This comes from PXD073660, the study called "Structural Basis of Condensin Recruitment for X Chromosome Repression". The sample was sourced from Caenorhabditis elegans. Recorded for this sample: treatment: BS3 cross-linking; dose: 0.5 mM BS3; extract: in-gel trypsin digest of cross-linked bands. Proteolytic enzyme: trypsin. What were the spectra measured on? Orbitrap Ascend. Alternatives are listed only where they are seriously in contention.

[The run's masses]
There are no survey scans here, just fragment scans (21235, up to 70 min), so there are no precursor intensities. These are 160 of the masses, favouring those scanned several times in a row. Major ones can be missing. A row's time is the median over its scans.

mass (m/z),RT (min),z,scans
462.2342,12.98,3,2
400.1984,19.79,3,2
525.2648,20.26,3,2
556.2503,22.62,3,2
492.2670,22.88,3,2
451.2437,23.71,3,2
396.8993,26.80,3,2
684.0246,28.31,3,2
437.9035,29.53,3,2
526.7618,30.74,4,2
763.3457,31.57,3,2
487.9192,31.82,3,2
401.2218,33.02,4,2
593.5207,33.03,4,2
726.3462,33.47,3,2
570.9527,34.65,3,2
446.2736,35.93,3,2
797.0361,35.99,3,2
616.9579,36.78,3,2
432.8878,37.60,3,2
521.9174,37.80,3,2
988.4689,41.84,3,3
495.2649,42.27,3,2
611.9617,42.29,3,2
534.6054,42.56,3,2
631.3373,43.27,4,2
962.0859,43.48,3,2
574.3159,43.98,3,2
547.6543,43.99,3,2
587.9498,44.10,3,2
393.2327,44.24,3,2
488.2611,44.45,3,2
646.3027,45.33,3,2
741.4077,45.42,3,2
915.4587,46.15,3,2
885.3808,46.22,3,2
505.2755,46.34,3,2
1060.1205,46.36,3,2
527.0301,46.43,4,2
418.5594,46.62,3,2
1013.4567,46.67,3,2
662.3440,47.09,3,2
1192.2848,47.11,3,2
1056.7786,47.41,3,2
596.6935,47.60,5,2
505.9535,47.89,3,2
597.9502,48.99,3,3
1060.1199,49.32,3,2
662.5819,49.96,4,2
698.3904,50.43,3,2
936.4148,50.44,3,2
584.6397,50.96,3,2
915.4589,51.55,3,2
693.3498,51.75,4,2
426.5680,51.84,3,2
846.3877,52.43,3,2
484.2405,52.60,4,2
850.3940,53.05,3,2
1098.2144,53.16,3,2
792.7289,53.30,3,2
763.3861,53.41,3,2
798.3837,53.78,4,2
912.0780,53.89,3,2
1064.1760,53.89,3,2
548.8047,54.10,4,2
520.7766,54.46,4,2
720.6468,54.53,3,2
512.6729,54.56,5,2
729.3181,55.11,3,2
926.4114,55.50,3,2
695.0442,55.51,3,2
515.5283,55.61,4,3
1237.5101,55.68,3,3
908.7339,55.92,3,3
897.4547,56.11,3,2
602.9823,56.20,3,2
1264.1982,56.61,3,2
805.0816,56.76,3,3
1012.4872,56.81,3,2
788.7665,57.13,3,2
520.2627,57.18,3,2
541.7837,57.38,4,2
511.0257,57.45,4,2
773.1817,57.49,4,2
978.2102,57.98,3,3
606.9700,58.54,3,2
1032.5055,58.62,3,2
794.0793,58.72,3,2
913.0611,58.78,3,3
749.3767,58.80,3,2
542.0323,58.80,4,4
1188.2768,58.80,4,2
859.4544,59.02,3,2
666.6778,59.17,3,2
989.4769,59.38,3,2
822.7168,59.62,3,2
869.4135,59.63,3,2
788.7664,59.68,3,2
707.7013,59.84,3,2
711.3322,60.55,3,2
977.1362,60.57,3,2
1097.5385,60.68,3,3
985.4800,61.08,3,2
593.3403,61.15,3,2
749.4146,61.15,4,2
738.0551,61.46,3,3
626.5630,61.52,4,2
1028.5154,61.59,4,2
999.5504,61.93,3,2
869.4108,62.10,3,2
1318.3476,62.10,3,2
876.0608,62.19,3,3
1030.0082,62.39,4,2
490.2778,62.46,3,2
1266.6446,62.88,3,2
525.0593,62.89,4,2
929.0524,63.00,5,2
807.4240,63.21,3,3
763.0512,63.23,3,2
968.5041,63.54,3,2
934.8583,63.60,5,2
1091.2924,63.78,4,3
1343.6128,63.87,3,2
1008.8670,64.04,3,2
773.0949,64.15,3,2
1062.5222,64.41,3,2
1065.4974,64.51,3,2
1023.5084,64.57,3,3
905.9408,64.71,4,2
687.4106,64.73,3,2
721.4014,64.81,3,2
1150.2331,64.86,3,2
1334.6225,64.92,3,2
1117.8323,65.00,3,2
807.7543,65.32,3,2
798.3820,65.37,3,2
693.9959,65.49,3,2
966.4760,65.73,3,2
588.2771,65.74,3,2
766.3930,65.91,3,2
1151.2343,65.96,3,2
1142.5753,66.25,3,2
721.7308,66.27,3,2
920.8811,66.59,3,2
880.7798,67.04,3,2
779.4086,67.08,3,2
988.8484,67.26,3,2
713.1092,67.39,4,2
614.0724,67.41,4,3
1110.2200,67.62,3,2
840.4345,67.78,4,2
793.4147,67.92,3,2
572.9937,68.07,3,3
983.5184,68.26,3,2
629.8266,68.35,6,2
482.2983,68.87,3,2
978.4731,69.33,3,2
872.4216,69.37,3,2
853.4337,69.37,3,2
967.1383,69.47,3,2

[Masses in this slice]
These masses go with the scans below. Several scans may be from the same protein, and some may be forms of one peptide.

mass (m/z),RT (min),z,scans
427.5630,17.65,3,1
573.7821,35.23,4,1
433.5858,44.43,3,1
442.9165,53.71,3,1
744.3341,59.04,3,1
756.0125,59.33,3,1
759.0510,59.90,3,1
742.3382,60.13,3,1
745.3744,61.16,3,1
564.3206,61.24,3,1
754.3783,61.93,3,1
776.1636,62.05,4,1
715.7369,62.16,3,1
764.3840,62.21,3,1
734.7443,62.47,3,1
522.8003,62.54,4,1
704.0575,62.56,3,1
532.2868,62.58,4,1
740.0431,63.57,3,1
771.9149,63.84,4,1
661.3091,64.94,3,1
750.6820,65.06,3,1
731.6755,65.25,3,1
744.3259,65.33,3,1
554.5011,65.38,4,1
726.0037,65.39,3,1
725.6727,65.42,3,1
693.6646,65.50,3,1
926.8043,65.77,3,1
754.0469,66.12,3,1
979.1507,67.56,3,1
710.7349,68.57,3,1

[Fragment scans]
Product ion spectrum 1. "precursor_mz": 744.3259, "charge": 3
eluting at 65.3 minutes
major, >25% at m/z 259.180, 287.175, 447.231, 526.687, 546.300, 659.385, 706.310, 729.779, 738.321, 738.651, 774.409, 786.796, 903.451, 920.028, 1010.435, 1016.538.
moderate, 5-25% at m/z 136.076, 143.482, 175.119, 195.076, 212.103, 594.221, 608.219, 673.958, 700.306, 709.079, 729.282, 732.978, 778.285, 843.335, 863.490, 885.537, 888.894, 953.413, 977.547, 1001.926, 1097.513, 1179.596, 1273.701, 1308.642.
Proposed sequence: NPNEEGMLEYIEDIVGTNR with a calcium ion in place of two protons (+37.947 Da); the site is not settled - fairly confident, 90%
Protein: Chromosome condensation protein dpy-27 (dpy-27, P48996)
Matched peaks: 136.076 (Imm-Y); 175.119 (y1); 195.076 (b2-NH3); 212.103 (b2); 447.231 (y4); 546.300 (y5); 659.385 (y6); 673.958 (y17+++); 706.310 (y18+++); 738.321 (precursor-H2O+++); 738.651 (precursor-NH3+++); 774.409 (y7); 888.894 (y15++); 903.451 (y8); 953.413 (y16++); 1001.926 (y17-NH3++); 1010.435 (y17++); 1016.538 (y9); 1179.596 (y10); 1308.642 (y11)

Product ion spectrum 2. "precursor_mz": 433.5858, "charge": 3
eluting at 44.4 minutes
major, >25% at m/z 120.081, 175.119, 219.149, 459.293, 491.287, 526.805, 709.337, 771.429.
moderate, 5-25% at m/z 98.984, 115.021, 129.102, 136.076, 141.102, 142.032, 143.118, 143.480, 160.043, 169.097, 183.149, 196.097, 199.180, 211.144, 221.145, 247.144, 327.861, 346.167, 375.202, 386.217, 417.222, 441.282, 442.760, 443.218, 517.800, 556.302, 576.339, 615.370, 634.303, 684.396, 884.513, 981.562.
Proposed sequence: FVAPISKLMHR - confident, 99%
Protein: Chromosome condensation protein dpy-27 (dpy-27, P48996)
Matched peaks: 120.081 (Imm-F); 141.102 (int(AP-CO)); 169.097 (int(AP)); 175.119 (y1); 183.149 (int(PI-CO)); 211.144 (int(PI)); 219.149 (a2); 247.144 (b2); 327.861 (y8+++); 386.217 (y6++); 442.760 (y7++); 443.218 (y3); 491.287 (y8++); 517.800 (y9-H2O++); 526.805 (y9++); 556.302 (y4); 576.339 (y10++); 684.396 (y5); 771.429 (y6); 884.513 (y7); 981.562 (y8)

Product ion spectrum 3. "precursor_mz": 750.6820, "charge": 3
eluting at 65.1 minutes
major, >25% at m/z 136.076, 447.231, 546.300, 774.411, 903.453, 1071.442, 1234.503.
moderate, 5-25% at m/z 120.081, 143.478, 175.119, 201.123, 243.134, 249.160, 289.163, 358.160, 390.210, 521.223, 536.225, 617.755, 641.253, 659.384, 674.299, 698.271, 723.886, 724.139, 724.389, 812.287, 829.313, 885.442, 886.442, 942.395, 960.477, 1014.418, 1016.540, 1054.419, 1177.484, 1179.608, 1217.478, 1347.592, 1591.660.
Proposed sequence: NPNE(cam)EGMLEYIEDIVGTNR - doubtful, 30% / NPNEE(cam)GMLEYIEDIVGTNR - doubtful, 30% / (cam)-NPNEEGMLEYIEDIVGTNR - doubtful, 10% / something unlisted - doubtful, 30%
These differ only in where the modification sits.
Protein: Chromosome condensation protein dpy-27 (dpy-27, P48996), if the peptide is right
Matched peaks for the leading candidate: 136.076 (Imm-Y); 175.119 (y1); 243.134 (int(LE)); 289.163 (y2); 358.160 (int(IED)); 390.210 (y3); 447.231 (y4); 521.223 (int(YIED)); 546.300 (y5); 641.253 (b5); 659.384 (y6); 698.271 (b6); 774.411 (y7); 812.287 (b7-NH3); 829.313 (b7); 885.442 (y8-H2O); 886.442 (y8-H2O 13C); 903.453 (y8); 942.395 (b8); 1016.540 (y9); 1054.419 (b9-NH3); 1071.442 (b9); 1179.608 (y10); 1217.478 (b10-NH3); 1234.503 (b10); 1347.592 (b11); 1591.660 (b13)

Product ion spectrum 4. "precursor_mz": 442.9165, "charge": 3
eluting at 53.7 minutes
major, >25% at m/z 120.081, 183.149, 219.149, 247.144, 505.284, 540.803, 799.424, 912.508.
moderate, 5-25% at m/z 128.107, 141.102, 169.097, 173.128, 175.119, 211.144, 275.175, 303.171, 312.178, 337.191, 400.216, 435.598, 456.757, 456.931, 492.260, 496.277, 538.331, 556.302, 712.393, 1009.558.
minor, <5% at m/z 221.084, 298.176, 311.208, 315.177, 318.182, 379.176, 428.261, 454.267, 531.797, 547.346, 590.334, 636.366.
Compared with scan 2, this peptide measures about 27.99 Da heavier. Shared peaks include that scan's b2, y1 and y4. Moved by the same mass, divided by the ion's charge: that scan's y5 to 712.393, y6 to 799.424, y6++ to 400.216, y7 to 912.508, y7++ to 456.757.
Proposed sequence: FVAPISK(fo)LMHR - fairly confident, 85% / something unlisted - doubtful, 15%
Protein: Chromosome condensation protein dpy-27 (dpy-27, P48996)
Matched peaks: 120.081 (Imm-F); 141.102 (int(AP-CO)); 169.097 (int(AP)); 175.119 (y1); 183.149 (int(PI-CO)); 211.144 (int(PI)); 219.149 (a2); 247.144 (b2); 298.176 (int(PIS)); 312.178 (y2); 318.182 (b3); 337.191 (y8+++); 400.216 (y6++); 454.267 (int(PISK(fo))); 456.757 (y7++); 496.277 (y8-H2O++); 505.284 (y8++); 531.797 (y9-H2O++); 540.803 (y9++); 556.302 (y4); 590.334 (y10++); 712.393 (y5); 799.424 (y6); 912.508 (y7); 1009.558 (y8)

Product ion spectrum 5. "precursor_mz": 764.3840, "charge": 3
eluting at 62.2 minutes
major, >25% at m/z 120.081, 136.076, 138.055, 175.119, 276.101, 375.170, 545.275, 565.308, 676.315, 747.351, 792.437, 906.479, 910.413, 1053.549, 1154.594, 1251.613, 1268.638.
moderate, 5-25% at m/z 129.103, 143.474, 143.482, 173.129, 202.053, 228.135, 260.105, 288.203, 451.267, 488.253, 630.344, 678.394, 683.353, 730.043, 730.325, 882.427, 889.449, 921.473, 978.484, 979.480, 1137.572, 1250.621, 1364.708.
Proposed sequence: (cam)-AM(ox)VIGMAYLNTFNNLNYLR - fairly confident, 90%
Protein: Chromosome condensation protein dpy-27 (dpy-27, P48996)
Matched peaks: 120.081 (Imm-F); 136.076 (Imm-Y); 175.119 (y1); 228.135 (int(LN)); 260.105 (int(GMA)); 276.101 (b2); 288.203 (y2); 375.170 (b3); 451.267 (y3); 488.253 (b4); 545.275 (b5); 565.308 (y4); 676.315 (b6); 678.394 (y5); 683.353 (b7-CH4SO); 747.351 (b7); 792.437 (y6); 882.427 (a8); 889.449 (y7-NH3); 906.479 (y7); 910.413 (b8); 1053.549 (y8); 1137.572 (y9-NH3); 1154.594 (y9); 1250.621 (y10-H2O); 1251.613 (y10-NH3); 1268.638 (y10); 1364.708 (y11-NH3)

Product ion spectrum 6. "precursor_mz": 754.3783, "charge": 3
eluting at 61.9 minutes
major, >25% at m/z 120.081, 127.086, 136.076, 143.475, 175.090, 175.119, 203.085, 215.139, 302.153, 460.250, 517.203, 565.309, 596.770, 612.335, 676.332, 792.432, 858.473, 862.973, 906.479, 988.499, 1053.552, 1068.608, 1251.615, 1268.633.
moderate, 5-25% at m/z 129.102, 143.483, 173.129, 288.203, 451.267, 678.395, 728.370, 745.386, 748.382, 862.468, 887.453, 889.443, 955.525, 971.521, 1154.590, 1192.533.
Proposed sequence: no peptide assigned

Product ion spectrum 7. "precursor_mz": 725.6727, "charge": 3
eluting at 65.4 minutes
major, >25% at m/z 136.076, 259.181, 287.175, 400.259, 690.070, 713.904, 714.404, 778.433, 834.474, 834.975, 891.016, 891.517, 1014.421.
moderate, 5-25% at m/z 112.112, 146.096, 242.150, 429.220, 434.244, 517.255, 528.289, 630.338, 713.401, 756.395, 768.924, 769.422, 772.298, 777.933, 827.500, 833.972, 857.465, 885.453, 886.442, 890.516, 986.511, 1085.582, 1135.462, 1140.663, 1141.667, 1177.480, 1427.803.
Proposed sequence: NPNEEGMLEYIEDIVGT(-h2o)NR - doubtful, 35% / something unlisted - leaning, 65%
Protein: Chromosome condensation protein dpy-27 (dpy-27, P48996), if the peptide is right
Matched peaks: 136.076 (Imm-Y); 429.220 (y4); 528.289 (y5); 756.395 (y7); 772.298 (b7); 885.453 (y8); 1014.421 (b9); 1177.480 (b10)

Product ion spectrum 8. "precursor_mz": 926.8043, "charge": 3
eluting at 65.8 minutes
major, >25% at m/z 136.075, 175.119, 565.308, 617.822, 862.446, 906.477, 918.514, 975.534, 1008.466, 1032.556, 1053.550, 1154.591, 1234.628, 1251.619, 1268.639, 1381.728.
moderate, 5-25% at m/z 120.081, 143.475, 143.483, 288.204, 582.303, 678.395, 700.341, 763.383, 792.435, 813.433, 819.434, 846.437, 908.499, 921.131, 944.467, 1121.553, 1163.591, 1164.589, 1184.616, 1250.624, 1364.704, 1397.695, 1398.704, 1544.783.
Proposed sequence: VFEK(cam)AMVIGMAYLNTFNNLNYLR - tentative, 40% / VFE(cam)KAMVIGMAYLNTFNNLNYLR - doubtful, 15% / (cam)-VFEKAMVIGMAYLNTFNNLNYLR - doubtful, 10% / something unlisted - doubtful, 35%
These differ only in where the modification sits.
Protein: Chromosome condensation protein dpy-27 (dpy-27, P48996), if the peptide is right
Matched peaks for the leading candidate: 120.081 (Imm-F); 136.075 (Imm-Y); 175.119 (y1); 288.204 (y2); 565.308 (y4); 582.303 (b10++); 617.822 (b11++); 678.395 (y5); 763.383 (b6); 792.435 (y6); 862.446 (b7); 906.477 (y7); 921.131 (precursor-NH3+++); 975.534 (b8); 1032.556 (b9); 1053.550 (y8); 1154.591 (y9); 1163.591 (b10); 1164.589 (b20++); 1234.628 (b11); 1250.624 (y10-H2O); 1251.619 (y10-NH3); 1268.639 (y10); 1364.704 (y11-NH3); 1381.728 (y11); 1397.695 (b12); 1398.704 (b12 13C); 1544.783 (y12)

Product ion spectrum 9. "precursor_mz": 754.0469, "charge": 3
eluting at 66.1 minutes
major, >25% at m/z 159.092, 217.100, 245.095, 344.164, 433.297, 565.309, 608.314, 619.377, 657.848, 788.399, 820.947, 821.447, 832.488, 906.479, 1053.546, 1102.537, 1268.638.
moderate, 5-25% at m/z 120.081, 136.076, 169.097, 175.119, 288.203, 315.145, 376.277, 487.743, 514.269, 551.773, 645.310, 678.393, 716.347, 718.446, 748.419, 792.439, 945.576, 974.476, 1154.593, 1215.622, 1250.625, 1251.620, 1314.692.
Relative to scan 5, the neutral mass is about 31.01 Da lighter. Recurring here: that scan's y2, y4, y5, y6, y7, y8, y9 and y10. Shifted by that mass: scan 5's b2 to 245.095, b3 to 344.164, b5 to 514.269, b6 to 645.310, b7 to 716.347.
Proposed sequence: (+26)-AM(ox)VIGMAYLNTFNNLNYLR - fairly confident, 90%
Protein: Chromosome condensation protein dpy-27 (dpy-27, P48996)
Matched peaks: 120.081 (Imm-F); 136.076 (Imm-Y); 175.119 (y1); 217.100 (a2); 245.095 (b2); 288.203 (y2); 344.164 (b3); 514.269 (b5); 565.309 (y4); 645.310 (b6); 678.393 (y5); 716.347 (b7); 792.439 (y6); 906.479 (y7); 974.476 (b9-H2O); 1053.546 (y8); 1154.593 (y9); 1250.625 (y10-H2O); 1251.620 (y10-NH3); 1268.638 (y10)

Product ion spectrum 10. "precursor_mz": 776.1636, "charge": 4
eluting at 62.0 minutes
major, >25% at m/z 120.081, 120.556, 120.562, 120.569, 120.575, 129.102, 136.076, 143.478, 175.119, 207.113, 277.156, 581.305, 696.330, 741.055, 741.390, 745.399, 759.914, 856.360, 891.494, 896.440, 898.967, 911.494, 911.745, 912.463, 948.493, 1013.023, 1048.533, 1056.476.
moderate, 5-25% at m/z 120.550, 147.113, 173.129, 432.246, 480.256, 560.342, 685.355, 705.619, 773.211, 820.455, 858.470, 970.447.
Proposed sequence: AGIDMTHNRFLILQGEVEAIALM(ox)KPTSK at M+2 - fairly confident, 90%
Protein: Chromosome condensation protein dpy-27 (dpy-27, P48996)
Matched peaks: 120.081 (Imm-F); 129.102 (y1-H2O); 147.113 (y1); 432.246 (y4); 560.342 (y5); 685.355 (b12++); 745.399 (y14++); 820.455 (y7); 891.494 (y8); 898.967 (b16++); 948.493 (b17++); 1013.023 (b18++); 1048.533 (b19++)

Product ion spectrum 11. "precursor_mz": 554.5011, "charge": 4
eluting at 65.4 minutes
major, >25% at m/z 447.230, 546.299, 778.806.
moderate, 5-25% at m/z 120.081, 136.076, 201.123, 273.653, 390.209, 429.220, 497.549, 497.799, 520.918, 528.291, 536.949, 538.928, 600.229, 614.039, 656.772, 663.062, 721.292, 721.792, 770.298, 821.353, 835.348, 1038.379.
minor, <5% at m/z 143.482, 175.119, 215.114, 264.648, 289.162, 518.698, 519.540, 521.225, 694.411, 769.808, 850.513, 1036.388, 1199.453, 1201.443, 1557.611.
Proposed sequence: NPNEEGMLEYIEDIVGTNR and a sodium ion in place of a proton (+21.982 Da), position not fixed by the fragments - tentative, 40% / something unlisted - tentative, 60%
Protein: Chromosome condensation protein dpy-27 (dpy-27, P48996), if the peptide is right
Matched peaks: 136.076 (Imm-Y); 175.119 (y1); 215.114 (y4-H2O++); 264.648 (y5-H2O++); 273.653 (y5++); 289.162 (y2); 390.209 (y3); 429.220 (y4-H2O); 447.230 (y4); 521.225 (int(YIED)); 528.291 (y5-H2O); 546.299 (y5); 1199.453 (b10)

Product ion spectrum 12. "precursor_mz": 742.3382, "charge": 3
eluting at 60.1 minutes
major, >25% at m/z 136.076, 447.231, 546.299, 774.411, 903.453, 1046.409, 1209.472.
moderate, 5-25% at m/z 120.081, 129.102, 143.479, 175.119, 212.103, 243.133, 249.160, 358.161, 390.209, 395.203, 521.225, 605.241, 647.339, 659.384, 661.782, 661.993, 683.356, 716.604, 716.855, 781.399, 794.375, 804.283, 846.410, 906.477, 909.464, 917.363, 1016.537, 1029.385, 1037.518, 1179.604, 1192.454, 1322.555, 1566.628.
Relative to scan 1, this peptide measures about 5.96 Da lighter. Shared peaks include scan 1's y1, y4, y5, y6, y7, y8, y9 and y10.
Proposed sequence: NPNEEGM(diox)LEYIEDIVGTNR - leaning, 80% / something unlisted - doubtful, 20%
Protein: Chromosome condensation protein dpy-27 (dpy-27, P48996), if the peptide is right
Matched peaks: 136.076 (Imm-Y); 175.119 (y1); 212.103 (b2); 243.133 (int(LE)); 358.161 (int(IED)); 390.209 (y3); 447.231 (y4); 521.225 (int(YIED)); 546.299 (y5); 659.384 (y6); 774.411 (y7); 804.283 (b7); 903.453 (y8); 917.363 (b8); 1016.537 (y9); 1029.385 (b9-NH3); 1046.409 (b9); 1179.604 (y10); 1192.454 (b10-NH3); 1209.472 (b10); 1322.555 (b11); 1566.628 (b13)

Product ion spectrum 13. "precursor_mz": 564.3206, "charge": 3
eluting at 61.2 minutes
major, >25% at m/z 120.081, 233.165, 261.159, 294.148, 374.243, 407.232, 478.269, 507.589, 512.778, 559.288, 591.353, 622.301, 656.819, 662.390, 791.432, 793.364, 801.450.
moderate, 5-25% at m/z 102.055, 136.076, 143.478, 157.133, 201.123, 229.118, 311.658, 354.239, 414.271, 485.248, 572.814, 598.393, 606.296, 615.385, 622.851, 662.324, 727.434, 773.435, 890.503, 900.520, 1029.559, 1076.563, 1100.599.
Proposed sequence: FLILQGEVEAIALM(ox)K - confident, 99%
Protein: Chromosome condensation protein dpy-27 (dpy-27, P48996)
Matched peaks: 102.055 (Imm-E); 120.081 (Imm-F); 201.123 (int(EV-CO)); 229.118 (int(EV)); 233.165 (a2); 261.159 (b2); 294.148 (y2); 374.243 (b3); 407.232 (y3); 414.271 (y4-CH4SO); 478.269 (y4); 591.353 (y5); 598.393 (y6-CH4SO); 615.385 (b5); 662.390 (y6); 727.434 (y7-CH4SO); 791.432 (y7); 801.450 (b7); 890.503 (y8); 900.520 (b8); 1029.559 (b9); 1076.563 (y10); 1100.599 (b10)

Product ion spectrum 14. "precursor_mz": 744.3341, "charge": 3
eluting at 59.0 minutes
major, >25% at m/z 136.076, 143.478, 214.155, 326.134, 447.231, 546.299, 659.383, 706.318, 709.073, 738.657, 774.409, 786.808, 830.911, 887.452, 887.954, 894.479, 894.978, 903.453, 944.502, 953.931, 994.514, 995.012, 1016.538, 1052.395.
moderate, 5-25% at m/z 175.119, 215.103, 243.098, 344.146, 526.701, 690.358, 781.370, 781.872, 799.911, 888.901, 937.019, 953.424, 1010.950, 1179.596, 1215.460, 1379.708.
The same precursor as scan 1, but 6 min earlier. A modification may sit on another residue here, which would move the fragments between the two sites. The peaks in common include that scan's y6, y7, y8, y9, y10, y15++, y16++ and y18+++.
Proposed sequence: NPNEEGM(ox)LEYIEDIVGTNR plus a sodium ion in place of a proton (+21.982 Da), site not determined - fairly confident, 90%
Protein: Chromosome condensation protein dpy-27 (dpy-27, P48996)
Matched peaks: 136.076 (Imm-Y); 175.119 (y1); 447.231 (y4); 546.299 (y5); 659.383 (y6); 706.318 (y18+++); 738.657 (precursor-NH3+++); 774.409 (y7); 888.901 (y15++); 903.453 (y8); 953.424 (y16++); 953.931 (y16++ 13C); 1016.538 (y9); 1052.395 (b9); 1179.596 (y10); 1215.460 (b10)

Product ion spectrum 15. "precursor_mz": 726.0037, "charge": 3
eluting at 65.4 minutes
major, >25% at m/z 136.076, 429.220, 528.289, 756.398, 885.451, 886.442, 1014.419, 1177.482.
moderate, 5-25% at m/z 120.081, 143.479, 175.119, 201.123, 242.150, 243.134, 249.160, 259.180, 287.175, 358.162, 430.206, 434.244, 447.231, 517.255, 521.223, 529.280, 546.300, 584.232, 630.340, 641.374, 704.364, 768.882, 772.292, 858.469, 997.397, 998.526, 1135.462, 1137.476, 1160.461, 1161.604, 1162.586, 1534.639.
Proposed sequence: not identified

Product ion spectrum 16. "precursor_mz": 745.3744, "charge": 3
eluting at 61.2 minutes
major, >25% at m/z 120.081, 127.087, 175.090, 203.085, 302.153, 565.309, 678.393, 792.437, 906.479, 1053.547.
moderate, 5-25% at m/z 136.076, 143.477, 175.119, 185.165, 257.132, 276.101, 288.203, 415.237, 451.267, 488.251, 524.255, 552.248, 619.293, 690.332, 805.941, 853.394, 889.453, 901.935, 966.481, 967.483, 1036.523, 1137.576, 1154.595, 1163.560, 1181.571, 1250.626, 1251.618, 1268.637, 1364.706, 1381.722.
Against scan 5, this peptide measures about 57.03 Da lighter. The peaks in common include that scan's y3, y4, y5, y6, y7, y8, y9 and y10. Shifted by that mass: scan 5's b6 to 619.293, b7 to 690.332, b8 to 853.394.
Proposed sequence: AMVIGM(ox)AYLNTFNNLNYLR - confident, 99%
Protein: Chromosome condensation protein dpy-27 (dpy-27, P48996)
Matched peaks: 120.081 (Imm-F); 136.076 (Imm-Y); 175.090 (a2); 175.119 (y1); 203.085 (b2); 276.101 (int(GM(ox)A)); 288.203 (y2); 302.153 (b3); 415.237 (b4); 451.267 (y3); 565.309 (y4); 619.293 (b6); 678.393 (y5); 690.332 (b7); 792.437 (y6); 853.394 (b8); 889.453 (y7-NH3); 901.935 (y15-NH3++); 906.479 (y7); 966.481 (b9); 967.483 (b9 13C); 1036.523 (y8-NH3); 1053.547 (y8); 1137.576 (y9-NH3); 1154.595 (y9); 1163.560 (b11-H2O); 1181.571 (b11); 1250.626 (y10-H2O); 1251.618 (y10-NH3); 1268.637 (y10); 1364.706 (y11-NH3); 1381.722 (y11)

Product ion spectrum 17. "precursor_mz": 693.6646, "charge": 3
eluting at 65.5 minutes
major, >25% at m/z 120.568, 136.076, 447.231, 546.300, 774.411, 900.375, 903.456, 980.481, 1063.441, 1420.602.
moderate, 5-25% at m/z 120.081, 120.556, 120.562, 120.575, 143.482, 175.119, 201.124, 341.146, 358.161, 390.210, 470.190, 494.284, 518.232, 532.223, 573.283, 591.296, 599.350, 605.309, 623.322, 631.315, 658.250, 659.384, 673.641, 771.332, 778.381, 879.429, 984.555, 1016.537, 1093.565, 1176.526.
Relative to scan 1, this peptide measures about 151.98 Da lighter. The peaks in common include scan 1's y1, y4, y5, y6, y7, y8 and y9.
Proposed sequence: PNEEGMLEYIEDIVGTNR - confident, 99%
Protein: Chromosome condensation protein dpy-27 (dpy-27, P48996)
Matched peaks: 136.076 (Imm-Y); 175.119 (y1); 341.146 (b3); 358.161 (int(IED)); 390.210 (y3); 447.231 (y4); 470.190 (b4); 546.300 (y5); 658.250 (b6); 659.384 (y6); 771.332 (b7); 774.411 (y7); 900.375 (b8); 903.456 (y8); 1016.537 (y9); 1063.441 (b9); 1176.526 (b10); 1420.602 (b12)

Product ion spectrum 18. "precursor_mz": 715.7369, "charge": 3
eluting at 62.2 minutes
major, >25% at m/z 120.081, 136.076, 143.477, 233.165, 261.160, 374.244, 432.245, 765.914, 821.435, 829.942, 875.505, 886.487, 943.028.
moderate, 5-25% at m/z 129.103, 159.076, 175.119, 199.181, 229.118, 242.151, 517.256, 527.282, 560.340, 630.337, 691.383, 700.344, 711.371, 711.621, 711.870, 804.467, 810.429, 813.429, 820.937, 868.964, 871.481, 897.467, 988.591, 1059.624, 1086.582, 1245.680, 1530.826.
Relative to scan 13, this peptide measures about 454.25 Da heavier. Recurring here: that scan's b2 and b3. Moved by the same mass: that scan's y7 to 1245.680 (y11 here), y10 to 1530.826 (y14 here).
Proposed sequence: FLILQGEVE(cam)AIALMKPTSK - fairly confident, 85% / FLILQGE(cam)VEAIALMKPTSK - doubtful, 5%
These differ only in where the modification sits.
Protein: Chromosome condensation protein dpy-27 (dpy-27, P48996)
Matched peaks for the leading candidate: 120.081 (Imm-F); 129.103 (y1-H2O); 229.118 (int(EV)); 233.165 (a2); 242.151 (int(LQ)); 261.160 (b2); 374.244 (b3); 432.245 (y4); 560.340 (y5); 691.383 (y6); 765.914 (y14++); 804.467 (y7); 820.937 (y15-H2O++); 821.435 (y15-NH3++); 829.942 (y15++); 875.505 (y8); 886.487 (y16++); 943.028 (y17++); 988.591 (y9); 1059.624 (y10); 1086.582 (b9); 1245.680 (y11); 1530.826 (y14)

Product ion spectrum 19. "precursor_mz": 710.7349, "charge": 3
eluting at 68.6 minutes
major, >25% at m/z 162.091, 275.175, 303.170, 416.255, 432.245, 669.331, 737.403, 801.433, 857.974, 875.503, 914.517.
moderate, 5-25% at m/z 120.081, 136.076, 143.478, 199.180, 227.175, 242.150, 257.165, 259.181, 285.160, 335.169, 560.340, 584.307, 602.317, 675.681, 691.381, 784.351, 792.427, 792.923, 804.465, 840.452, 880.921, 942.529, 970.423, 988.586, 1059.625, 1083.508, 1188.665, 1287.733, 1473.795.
Relative to scan 18, the neutral mass is about 15.01 Da lighter. Shared peaks include that scan's y4, y5, y6, y7, y8, y9 and y10.
Proposed sequence: (ac)-FLILQGEVEAIALMKPTSK - tentative, 60% / something unlisted - tentative, 40%
Protein: Chromosome condensation protein dpy-27 (dpy-27, P48996), if the peptide is right
Matched peaks: 120.081 (Imm-F); 162.091 (a1); 199.180 (int(LI-CO)); 227.175 (int(LI)); 242.150 (int(LQ)); 275.175 (a2); 285.160 (b2-H2O); 303.170 (b2); 416.255 (b3); 432.245 (y4); 560.340 (y5); 691.381 (y6); 737.403 (y14++); 792.427 (y15-H2O++); 792.923 (y15-NH3++); 801.433 (y15++); 804.465 (y7); 857.974 (y16++); 875.503 (y8); 914.517 (y17++); 942.529 (b8); 988.586 (y9); 1059.625 (y10); 1188.665 (y11); 1287.733 (y12); 1473.795 (y14)

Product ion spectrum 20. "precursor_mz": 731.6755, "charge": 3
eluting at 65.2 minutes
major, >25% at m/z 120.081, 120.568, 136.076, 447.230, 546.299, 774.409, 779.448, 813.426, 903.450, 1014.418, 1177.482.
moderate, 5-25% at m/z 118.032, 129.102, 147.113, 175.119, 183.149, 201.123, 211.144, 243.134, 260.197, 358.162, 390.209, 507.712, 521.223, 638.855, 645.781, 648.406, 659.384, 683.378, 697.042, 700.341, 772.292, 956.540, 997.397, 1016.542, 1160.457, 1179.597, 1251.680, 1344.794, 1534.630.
Against scan 1, the neutral mass is about 37.95 Da lighter. Shared peaks include scan 1's y1, y4, y5, y6, y7, y8, y9 and y10.
Proposed sequence: NPNEEGMLEYIEDIVGTNR - confident, 99%
Protein: Chromosome condensation protein dpy-27 (dpy-27, P48996)
Matched peaks: 136.076 (Imm-Y); 175.119 (y1); 243.134 (int(LE)); 358.162 (int(IED)); 390.209 (y3); 447.230 (y4); 521.223 (int(YIED)); 546.299 (y5); 659.384 (y6); 772.292 (b7); 774.409 (y7); 903.450 (y8); 997.397 (b9-NH3); 1014.418 (b9); 1016.542 (y9); 1160.457 (b10-NH3); 1177.482 (b10); 1179.597 (y10); 1534.630 (b13)

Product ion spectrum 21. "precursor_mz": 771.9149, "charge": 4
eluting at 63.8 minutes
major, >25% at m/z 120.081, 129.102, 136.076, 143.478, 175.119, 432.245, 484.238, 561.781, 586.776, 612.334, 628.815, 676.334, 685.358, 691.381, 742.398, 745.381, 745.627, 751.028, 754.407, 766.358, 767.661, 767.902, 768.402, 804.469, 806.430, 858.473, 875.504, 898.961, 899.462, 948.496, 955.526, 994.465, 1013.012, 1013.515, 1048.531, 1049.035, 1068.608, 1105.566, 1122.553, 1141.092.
Proposed sequence: AGIDMTHNRFLILQGEVEAIALMKPTSK at M+1 - leaning, 80% / AGIDMTHNRFLILQ(deam)GEVEAIALMKPTSK - doubtful, 5%
The 1 Da shift has two readings: isotope or deamidation.
Protein: Chromosome condensation protein dpy-27 (dpy-27, P48996)
Matched peaks for the leading candidate: 120.081 (Imm-F); 129.102 (y1-H2O); 432.245 (y4); 628.815 (b11++); 685.358 (b12++); 691.381 (y6); 804.469 (y7); 858.473 (y8-NH3); 875.504 (y8); 898.961 (b16++); 899.462 (b16++ 13C); 948.496 (b17++); 1013.012 (b18++); 1013.515 (b18++ 13C); 1048.531 (b19++); 1049.035 (b19++ 13C)

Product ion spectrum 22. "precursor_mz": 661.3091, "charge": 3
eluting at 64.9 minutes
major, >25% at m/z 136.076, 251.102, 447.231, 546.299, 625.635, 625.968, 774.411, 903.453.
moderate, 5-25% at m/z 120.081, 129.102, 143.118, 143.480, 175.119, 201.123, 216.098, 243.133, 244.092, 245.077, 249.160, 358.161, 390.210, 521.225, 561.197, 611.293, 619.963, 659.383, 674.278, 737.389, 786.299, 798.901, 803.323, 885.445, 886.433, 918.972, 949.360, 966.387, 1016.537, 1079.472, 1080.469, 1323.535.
Relative to scan 17, this peptide measures about 97.07 Da lighter. The peaks in common include scan 17's y1, y3, y4, y5, y6, y7, y8 and y9. Shifted by that mass: scan 17's b6 to 561.197 (b5 here), b7 to 674.278 (b6 here), b8 to 803.323 (b7 here), b9 to 966.387 (b8 here), b10 to 1079.472 (b9 here).
Proposed sequence: NEEGMLEYIEDIVGTNR - confident, 99%
Protein: Chromosome condensation protein dpy-27 (dpy-27, P48996)
Matched peaks: 136.076 (Imm-Y); 175.119 (y1); 216.098 (a2); 243.133 (int(LE)); 244.092 (b2); 245.077 (int(ED)); 358.161 (int(IED)); 390.210 (y3); 447.231 (y4); 521.225 (int(YIED)); 546.299 (y5); 561.197 (b5); 659.383 (y6); 674.278 (b6); 774.411 (y7); 786.299 (b7-NH3); 803.323 (b7); 885.445 (y8-H2O); 886.433 (y8-NH3); 903.453 (y8); 949.360 (b8-NH3); 966.387 (b8); 1016.537 (y9); 1079.472 (b9); 1080.469 (b9 13C); 1323.535 (b11)

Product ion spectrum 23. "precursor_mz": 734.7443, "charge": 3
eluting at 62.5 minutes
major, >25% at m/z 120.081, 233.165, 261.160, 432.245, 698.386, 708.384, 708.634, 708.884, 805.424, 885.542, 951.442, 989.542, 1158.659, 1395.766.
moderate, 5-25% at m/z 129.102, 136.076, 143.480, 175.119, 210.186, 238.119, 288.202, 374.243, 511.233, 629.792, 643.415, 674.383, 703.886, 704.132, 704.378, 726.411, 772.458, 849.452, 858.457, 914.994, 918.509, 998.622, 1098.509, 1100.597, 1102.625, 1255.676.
Compared with scan 18, the neutral mass is about 57.02 Da heavier. Recurring here: scan 18's b2 and b3. Shifted by that mass, divided by the ion's charge: that scan's y15++ to 858.457 (y16++ here), y16++ to 914.994 (y17++ here).
Proposed sequence: FLILQGEVEAIALMKPTSKN - fairly confident, 90%
Protein: Chromosome condensation protein dpy-27 (dpy-27, P48996)
Matched peaks: 120.081 (Imm-F); 233.165 (a2); 261.160 (b2); 374.243 (b3); 674.383 (y6); 805.424 (y7); 849.452 (y16-H2O++); 858.457 (y16++); 914.994 (y17++); 918.509 (y8); 989.542 (y9); 1100.597 (b10); 1102.625 (y10)

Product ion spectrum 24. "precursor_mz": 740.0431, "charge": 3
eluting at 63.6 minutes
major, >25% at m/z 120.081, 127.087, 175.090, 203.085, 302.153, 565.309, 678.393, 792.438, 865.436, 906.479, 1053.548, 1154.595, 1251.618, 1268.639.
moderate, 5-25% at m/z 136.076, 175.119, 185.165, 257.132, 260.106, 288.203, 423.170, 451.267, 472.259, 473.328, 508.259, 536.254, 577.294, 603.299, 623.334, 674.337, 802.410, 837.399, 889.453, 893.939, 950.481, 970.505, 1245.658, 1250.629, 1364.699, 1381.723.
Against scan 16, the neutral mass is about 15.99 Da lighter. The peaks in common include that scan's y4, y5, y6, y7, y8, y9, y10 and y11. Moved by the same mass: scan 16's b6 to 603.299, b7 to 674.337, b8 to 837.399, b9 to 950.481.
Proposed sequence: AMVIGMAYLNTFNNLNYLR - confident, 99%
Protein: Chromosome condensation protein dpy-27 (dpy-27, P48996)
Matched peaks: 120.081 (Imm-F); 136.076 (Imm-Y); 175.090 (a2); 175.119 (y1); 203.085 (b2); 260.106 (int(GMA)); 288.203 (y2); 302.153 (b3); 423.170 (int(GMAY)); 451.267 (y3); 472.259 (b5); 565.309 (y4); 603.299 (b6); 674.337 (b7); 678.393 (y5); 792.438 (y6); 837.399 (b8); 889.453 (y7-NH3); 893.939 (y15-NH3++); 906.479 (y7); 950.481 (b9); 1053.548 (y8); 1154.595 (y9); 1250.629 (y10-H2O); 1251.618 (y10-NH3); 1268.639 (y10); 1364.699 (y11-NH3); 1381.723 (y11)

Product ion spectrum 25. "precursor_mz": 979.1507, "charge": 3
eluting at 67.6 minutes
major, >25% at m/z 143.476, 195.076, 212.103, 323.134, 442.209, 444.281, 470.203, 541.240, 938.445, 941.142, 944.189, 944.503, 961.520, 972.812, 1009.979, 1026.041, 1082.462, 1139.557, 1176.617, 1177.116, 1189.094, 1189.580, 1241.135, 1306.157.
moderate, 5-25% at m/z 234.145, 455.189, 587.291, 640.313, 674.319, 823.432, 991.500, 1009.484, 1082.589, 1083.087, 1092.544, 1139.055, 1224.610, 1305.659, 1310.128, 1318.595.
Against scan 1, this peptide measures about 704.47 Da heavier. The peaks in common include scan 1's b2. Moved by the same mass, divided by the ion's charge: scan 1's y15++ to 1241.135 (y22++ here), y16++ to 1305.659 (y23++ here), y18+++ to 941.142 (y25+++ here).
Proposed sequence: NPNEEGMLEYIEDIVGTNRFVAPISK - fairly confident, 90%
Protein: Chromosome condensation protein dpy-27 (dpy-27, P48996)
Matched peaks: 195.076 (b2-NH3); 212.103 (b2); 234.145 (y2); 444.281 (y4); 455.189 (b4); 941.142 (y25+++); 961.520 (y17++); 1026.041 (y18++); 1082.589 (y19++); 1083.087 (y19++ 13C); 1176.617 (y21++); 1177.116 (y21++ 13C); 1241.135 (y22++); 1305.659 (y23++); 1306.157 (y23++ 13C)

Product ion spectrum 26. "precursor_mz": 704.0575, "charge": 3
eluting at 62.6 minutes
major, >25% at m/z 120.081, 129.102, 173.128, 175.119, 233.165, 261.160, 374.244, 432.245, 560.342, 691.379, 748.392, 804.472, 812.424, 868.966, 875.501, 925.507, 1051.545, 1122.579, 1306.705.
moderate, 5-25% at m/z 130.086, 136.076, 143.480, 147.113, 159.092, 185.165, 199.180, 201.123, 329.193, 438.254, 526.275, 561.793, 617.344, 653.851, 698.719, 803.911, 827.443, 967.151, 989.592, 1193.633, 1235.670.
Compared with scan 18, the neutral mass is about 35.04 Da lighter. The peaks in common include that scan's b2, b3, y4, y5, y6, y7 and y8. Shifted by that mass, divided by the ion's charge: that scan's b9 to 1051.545, y14++ to 748.392, y15++ to 812.424, y16++ to 868.966, y17++ to 925.507.
Proposed sequence: FLILQGEVEAIALMKPTSK plus a sodium ion in place of a proton (+21.982 Da), site not determined - fairly confident, 90%
Protein: Chromosome condensation protein dpy-27 (dpy-27, P48996)
Matched peaks: 120.081 (Imm-F); 129.102 (y1-H2O); 130.086 (y1-NH3); 147.113 (y1); 159.092 (y3-H2O++); 233.165 (a2); 261.160 (b2); 374.244 (b3); 432.245 (y4); 438.254 (y8++); 560.342 (y5); 617.344 (y17+++); 691.379 (y6); 748.392 (y14++); 803.911 (y15-NH3++); 804.472 (y7); 812.424 (y15++); 868.966 (y16++); 875.501 (y8); 925.507 (y17++); 1051.545 (b9); 1122.579 (b10); 1193.633 (y11-NH3); 1235.670 (b11); 1306.705 (b12)

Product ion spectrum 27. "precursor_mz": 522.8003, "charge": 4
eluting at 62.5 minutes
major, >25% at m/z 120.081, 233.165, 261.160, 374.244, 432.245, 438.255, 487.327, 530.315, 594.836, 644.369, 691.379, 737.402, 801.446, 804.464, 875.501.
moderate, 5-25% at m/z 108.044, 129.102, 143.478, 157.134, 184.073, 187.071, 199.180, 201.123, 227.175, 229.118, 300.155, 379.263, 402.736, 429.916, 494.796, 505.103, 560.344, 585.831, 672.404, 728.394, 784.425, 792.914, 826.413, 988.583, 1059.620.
Compared with scan 18, the neutral mass is about 57.02 Da lighter. Recurring here: scan 18's b3, y4, y5, y6, y7, y8, y9 and y10. Shifted by that mass, divided by the ion's charge: that scan's y14++ to 737.402.
Proposed sequence: FLILQGEVEAIALMKPTSK - confident, 99%
Protein: Chromosome condensation protein dpy-27 (dpy-27, P48996)
Matched peaks: 120.081 (Imm-F); 129.102 (y1-H2O); 187.071 (int(GE)); 199.180 (int(LI-CO)); 201.123 (int(EV-CO)); 227.175 (int(LI)); 229.118 (int(EV)); 233.165 (a2); 261.160 (b2); 300.155 (int(VEA)); 374.244 (b3); 402.736 (y7++); 429.916 (y12+++); 432.245 (y4); 438.255 (y8++); 487.327 (b4); 494.796 (y9++); 530.315 (y10++); 560.344 (y5); 585.831 (y11-H2O++); 594.836 (y11++); 644.369 (y12++); 672.404 (b6); 691.379 (y6); 728.394 (y14-H2O++); 737.402 (y14++); 784.425 (b7-NH3); 792.914 (y15-NH3++); 801.446 (b7); 804.464 (y7); 875.501 (y8); 988.583 (y9); 1059.620 (y10)

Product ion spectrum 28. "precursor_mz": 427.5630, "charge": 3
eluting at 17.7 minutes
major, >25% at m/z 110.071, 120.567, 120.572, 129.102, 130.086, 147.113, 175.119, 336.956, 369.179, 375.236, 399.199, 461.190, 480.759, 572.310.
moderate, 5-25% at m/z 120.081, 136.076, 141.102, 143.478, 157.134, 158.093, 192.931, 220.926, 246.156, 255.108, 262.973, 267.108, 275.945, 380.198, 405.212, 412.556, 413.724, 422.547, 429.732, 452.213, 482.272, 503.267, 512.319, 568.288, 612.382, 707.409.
Proposed sequence: HEGHLK(cam)VFEK - fairly confident, 90%
Protein: Chromosome condensation protein dpy-27 (dpy-27, P48996)
Matched peaks: 110.071 (Imm-H); 120.081 (Imm-F); 129.102 (y1-H2O); 130.086 (y1-NH3); 147.113 (y1); 267.108 (b2); 380.198 (b6++); 405.212 (y3-H2O); 429.732 (b7++); 461.190 (b4); 503.267 (b8++); 572.310 (y9++); 707.409 (y5)

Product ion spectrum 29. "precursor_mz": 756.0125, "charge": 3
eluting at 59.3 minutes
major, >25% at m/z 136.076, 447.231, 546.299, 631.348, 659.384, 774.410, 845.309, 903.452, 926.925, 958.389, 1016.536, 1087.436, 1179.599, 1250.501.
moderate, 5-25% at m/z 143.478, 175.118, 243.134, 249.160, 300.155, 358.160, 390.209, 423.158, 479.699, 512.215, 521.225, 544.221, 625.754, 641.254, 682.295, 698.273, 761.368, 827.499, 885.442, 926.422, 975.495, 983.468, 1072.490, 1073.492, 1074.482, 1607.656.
Proposed sequence: (cam)-NPNEEGM(ox)LEYIEDIVGTNR - doubtful, 35% / NPNE(cam)EGM(ox)LEYIEDIVGTNR - doubtful, 25% / PNNE(cam)EGM(ox)LEYIEDIVGTNR - doubtful, 10% / something unlisted - doubtful, 30%
Protein: Chromosome condensation protein dpy-27 (dpy-27, P48996), if the peptide is right
Matched peaks for the leading candidate: 136.076 (Imm-Y); 175.118 (y1); 243.134 (int(LE)); 358.160 (int(IED)); 390.209 (y3); 447.231 (y4); 512.215 (b4); 521.225 (int(YIED)); 546.299 (y5); 641.254 (b5); 659.384 (y6); 698.273 (b6); 774.410 (y7); 845.309 (b7); 885.442 (y8-H2O); 903.452 (y8); 958.389 (b8); 1016.536 (y9); 1087.436 (b9); 1179.599 (y10); 1250.501 (b10); 1607.656 (b13)

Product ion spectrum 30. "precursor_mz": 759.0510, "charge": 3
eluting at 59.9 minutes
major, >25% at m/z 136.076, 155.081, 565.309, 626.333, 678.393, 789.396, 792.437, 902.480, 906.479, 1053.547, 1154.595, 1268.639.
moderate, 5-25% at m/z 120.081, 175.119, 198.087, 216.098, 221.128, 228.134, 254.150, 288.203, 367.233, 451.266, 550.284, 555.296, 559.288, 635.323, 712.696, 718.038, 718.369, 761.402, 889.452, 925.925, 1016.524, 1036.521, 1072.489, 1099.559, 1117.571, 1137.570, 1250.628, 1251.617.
Proposed sequence: (cam)-AMVIGMAYLNTFNNLNYLR - doubtful, 30% / AMVIGM(cam)AYLNTFNNLNYLR - doubtful, 10% / AM(cam)VIGMAYLNTFNNLNYLR - doubtful, 10% / something unlisted - tentative, 50%
These differ only in where the modification sits.
Protein: Chromosome condensation protein dpy-27 (dpy-27, P48996), if the peptide is right
Matched peaks for the leading candidate: 120.081 (Imm-F); 136.076 (Imm-Y); 175.119 (y1); 198.087 (int(NT-H2O)); 216.098 (int(NT)); 228.134 (int(LN)); 288.203 (y2); 451.266 (y3); 565.309 (y4); 678.393 (y5); 792.437 (y6); 889.452 (y7-NH3); 906.479 (y7); 1036.521 (y8-NH3); 1053.547 (y8); 1137.570 (y9-NH3); 1154.595 (y9); 1250.628 (y10-H2O); 1251.617 (y10-NH3); 1268.639 (y10)

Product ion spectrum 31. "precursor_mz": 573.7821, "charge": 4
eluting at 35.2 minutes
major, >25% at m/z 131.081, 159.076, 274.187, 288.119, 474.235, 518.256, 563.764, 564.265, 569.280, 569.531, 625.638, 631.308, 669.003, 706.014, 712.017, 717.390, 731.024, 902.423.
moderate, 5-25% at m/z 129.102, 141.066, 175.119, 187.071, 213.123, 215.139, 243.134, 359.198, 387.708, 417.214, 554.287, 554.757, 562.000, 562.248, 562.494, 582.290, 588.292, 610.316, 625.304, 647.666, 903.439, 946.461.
Proposed sequence: TGELEENKDIM(ox)LE(cam)AKDEVR - tentative, 50% / TGELEENK(cam)DIM(ox)LEAKDEVR - doubtful, 5% / TGELEENKDIM(ox)LEAK(cam)DEVR - doubtful, 5% / something unlisted - tentative, 40%
These differ only in where the modification sits.
Protein: Chromosome condensation protein dpy-27 (dpy-27, P48996), if the peptide is right
Matched peaks for the leading candidate: 131.081 (a2); 141.066 (b2-H2O); 159.076 (b2); 175.119 (y1); 187.071 (int(GE)); 215.139 (int(EL-CO)); 243.134 (int(EL)); 274.187 (y2); 288.119 (b3); 359.198 (y6++); 518.256 (y4); 569.280 (precursor-H2O++++); 569.531 (precursor-H2O++++ 13C); 582.290 (y9++); 588.292 (y14+++); 631.308 (y15+++); 669.003 (y16+++); 712.017 (y17+++); 717.390 (y6); 731.024 (y18+++); 946.461 (y15++)

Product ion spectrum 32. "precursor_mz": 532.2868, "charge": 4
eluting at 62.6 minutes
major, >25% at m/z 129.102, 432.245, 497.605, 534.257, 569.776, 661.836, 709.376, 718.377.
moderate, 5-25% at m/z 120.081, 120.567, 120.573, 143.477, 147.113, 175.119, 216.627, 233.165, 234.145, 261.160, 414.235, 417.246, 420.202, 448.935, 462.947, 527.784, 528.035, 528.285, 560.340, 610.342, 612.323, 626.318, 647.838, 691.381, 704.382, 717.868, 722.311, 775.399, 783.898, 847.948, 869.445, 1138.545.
Proposed sequence: FLILQGEVEAIALMKPTSK + a calcium ion in place of two protons (+37.947 Da) (site open) - tentative, 40% / something unlisted - tentative, 60%
Protein: Chromosome condensation protein dpy-27 (dpy-27, P48996), if the peptide is right
Matched peaks: 120.081 (Imm-F); 129.102 (y1-H2O); 147.113 (y1); 216.627 (y4++); 233.165 (a2); 234.145 (y2); 261.160 (b2); 414.235 (y4-H2O); 432.245 (y4); 527.784 (precursor-H2O++++); 528.035 (precursor-NH3++++); 528.285 (precursor-NH3++++ 13C); 560.340 (y5); 691.381 (y6); 709.376 (precursor+++); 847.948 (b15++); 1138.545 (b10)

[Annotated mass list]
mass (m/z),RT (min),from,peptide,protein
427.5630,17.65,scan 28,HEGHLK(cam)VFEK,dpy-27
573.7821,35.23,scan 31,TGELEENKDIM(ox)LE(cam)AKDEVR (uncertain),"dpy-27, if the peptide is right"
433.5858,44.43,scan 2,FVAPISKLMHR,dpy-27
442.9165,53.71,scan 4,FVAPISK(fo)LMHR,dpy-27
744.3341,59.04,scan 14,"NPNEEGM(ox)LEYIEDIVGTNR, carrying a sodium ion in place of a proton (+21.982 Da) at an undetermined site",dpy-27
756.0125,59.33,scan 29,(cam)-NPNEEGM(ox)LEYIEDIVGTNR (only a guess),"dpy-27, if the peptide is right"
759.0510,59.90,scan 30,(cam)-AMVIGMAYLNTFNNLNYLR (only a guess),"dpy-27, if the peptide is right"
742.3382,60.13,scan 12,NPNEEGM(diox)LEYIEDIVGTNR (uncertain),"dpy-27, if the peptide is right"
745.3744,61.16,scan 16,AMVIGM(ox)AYLNTFNNLNYLR,dpy-27
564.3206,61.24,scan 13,FLILQGEVEAIALM(ox)K,dpy-27
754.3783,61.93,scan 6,unassigned,-
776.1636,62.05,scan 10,AGIDMTHNRFLILQGEVEAIALM(ox)KPTSK at M+2,dpy-27
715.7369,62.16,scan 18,FLILQGEVE(cam)AIALMKPTSK (site uncertain),dpy-27
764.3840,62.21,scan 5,(cam)-AM(ox)VIGMAYLNTFNNLNYLR,dpy-27
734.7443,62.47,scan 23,FLILQGEVEAIALMKPTSKN,dpy-27
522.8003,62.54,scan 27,FLILQGEVEAIALMKPTSK,dpy-27
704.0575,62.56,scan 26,"FLILQGEVEAIALMKPTSK plus a sodium ion in place of a proton (+21.982 Da), site not determined",dpy-27
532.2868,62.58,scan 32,FLILQGEVEAIALMKPTSK with a calcium ion in place of two protons (+37.947 Da) (unlocalised) (only a guess),"dpy-27, if the peptide is right"
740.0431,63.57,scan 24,AMVIGMAYLNTFNNLNYLR,dpy-27
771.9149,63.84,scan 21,AGIDMTHNRFLILQGEVEAIALMKPTSK at M+1 (uncertain),dpy-27
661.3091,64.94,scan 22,NEEGMLEYIEDIVGTNR,dpy-27
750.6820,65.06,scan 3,NPNE(cam)EGMLEYIEDIVGTNR (only a guess),"dpy-27, if the peptide is right"
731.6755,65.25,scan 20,NPNEEGMLEYIEDIVGTNR,dpy-27
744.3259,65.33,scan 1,NPNEEGMLEYIEDIVGTNR with a calcium ion in place of two protons (+37.947 Da); the site is not settled,dpy-27
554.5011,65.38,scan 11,"NPNEEGMLEYIEDIVGTNR plus a sodium ion in place of a proton (+21.982 Da), site not determined (only a guess)","dpy-27, if the peptide is right"
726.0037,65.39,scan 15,unassigned,-
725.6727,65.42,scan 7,NPNEEGMLEYIEDIVGT(-h2o)NR (only a guess),"dpy-27, if the peptide is right"
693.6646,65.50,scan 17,PNEEGMLEYIEDIVGTNR,dpy-27
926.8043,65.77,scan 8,VFEK(cam)AMVIGMAYLNTFNNLNYLR (only a guess),"dpy-27, if the peptide is right"
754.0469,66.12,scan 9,(+26)-AM(ox)VIGMAYLNTFNNLNYLR,dpy-27
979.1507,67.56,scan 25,NPNEEGMLEYIEDIVGTNRFVAPISK,dpy-27
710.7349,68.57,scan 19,(ac)-FLILQGEVEAIALMKPTSK (uncertain),"dpy-27, if the peptide is right"

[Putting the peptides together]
- Scans 1, 2, 4, 5, 9, 10, 13, 14, 16, 17, 18, 20, 21, 22, 23, 24, 25, 26, 27 and 28: 11 peptides of Chromosome condensation protein dpy-27 (dpy-27, P48996). These scans cover residues 225-282 and 300-328 of its 1469 residues. Scans 3, 7, 8, 11, 12, 19, 29, 30, 31 and 32 may belong here too.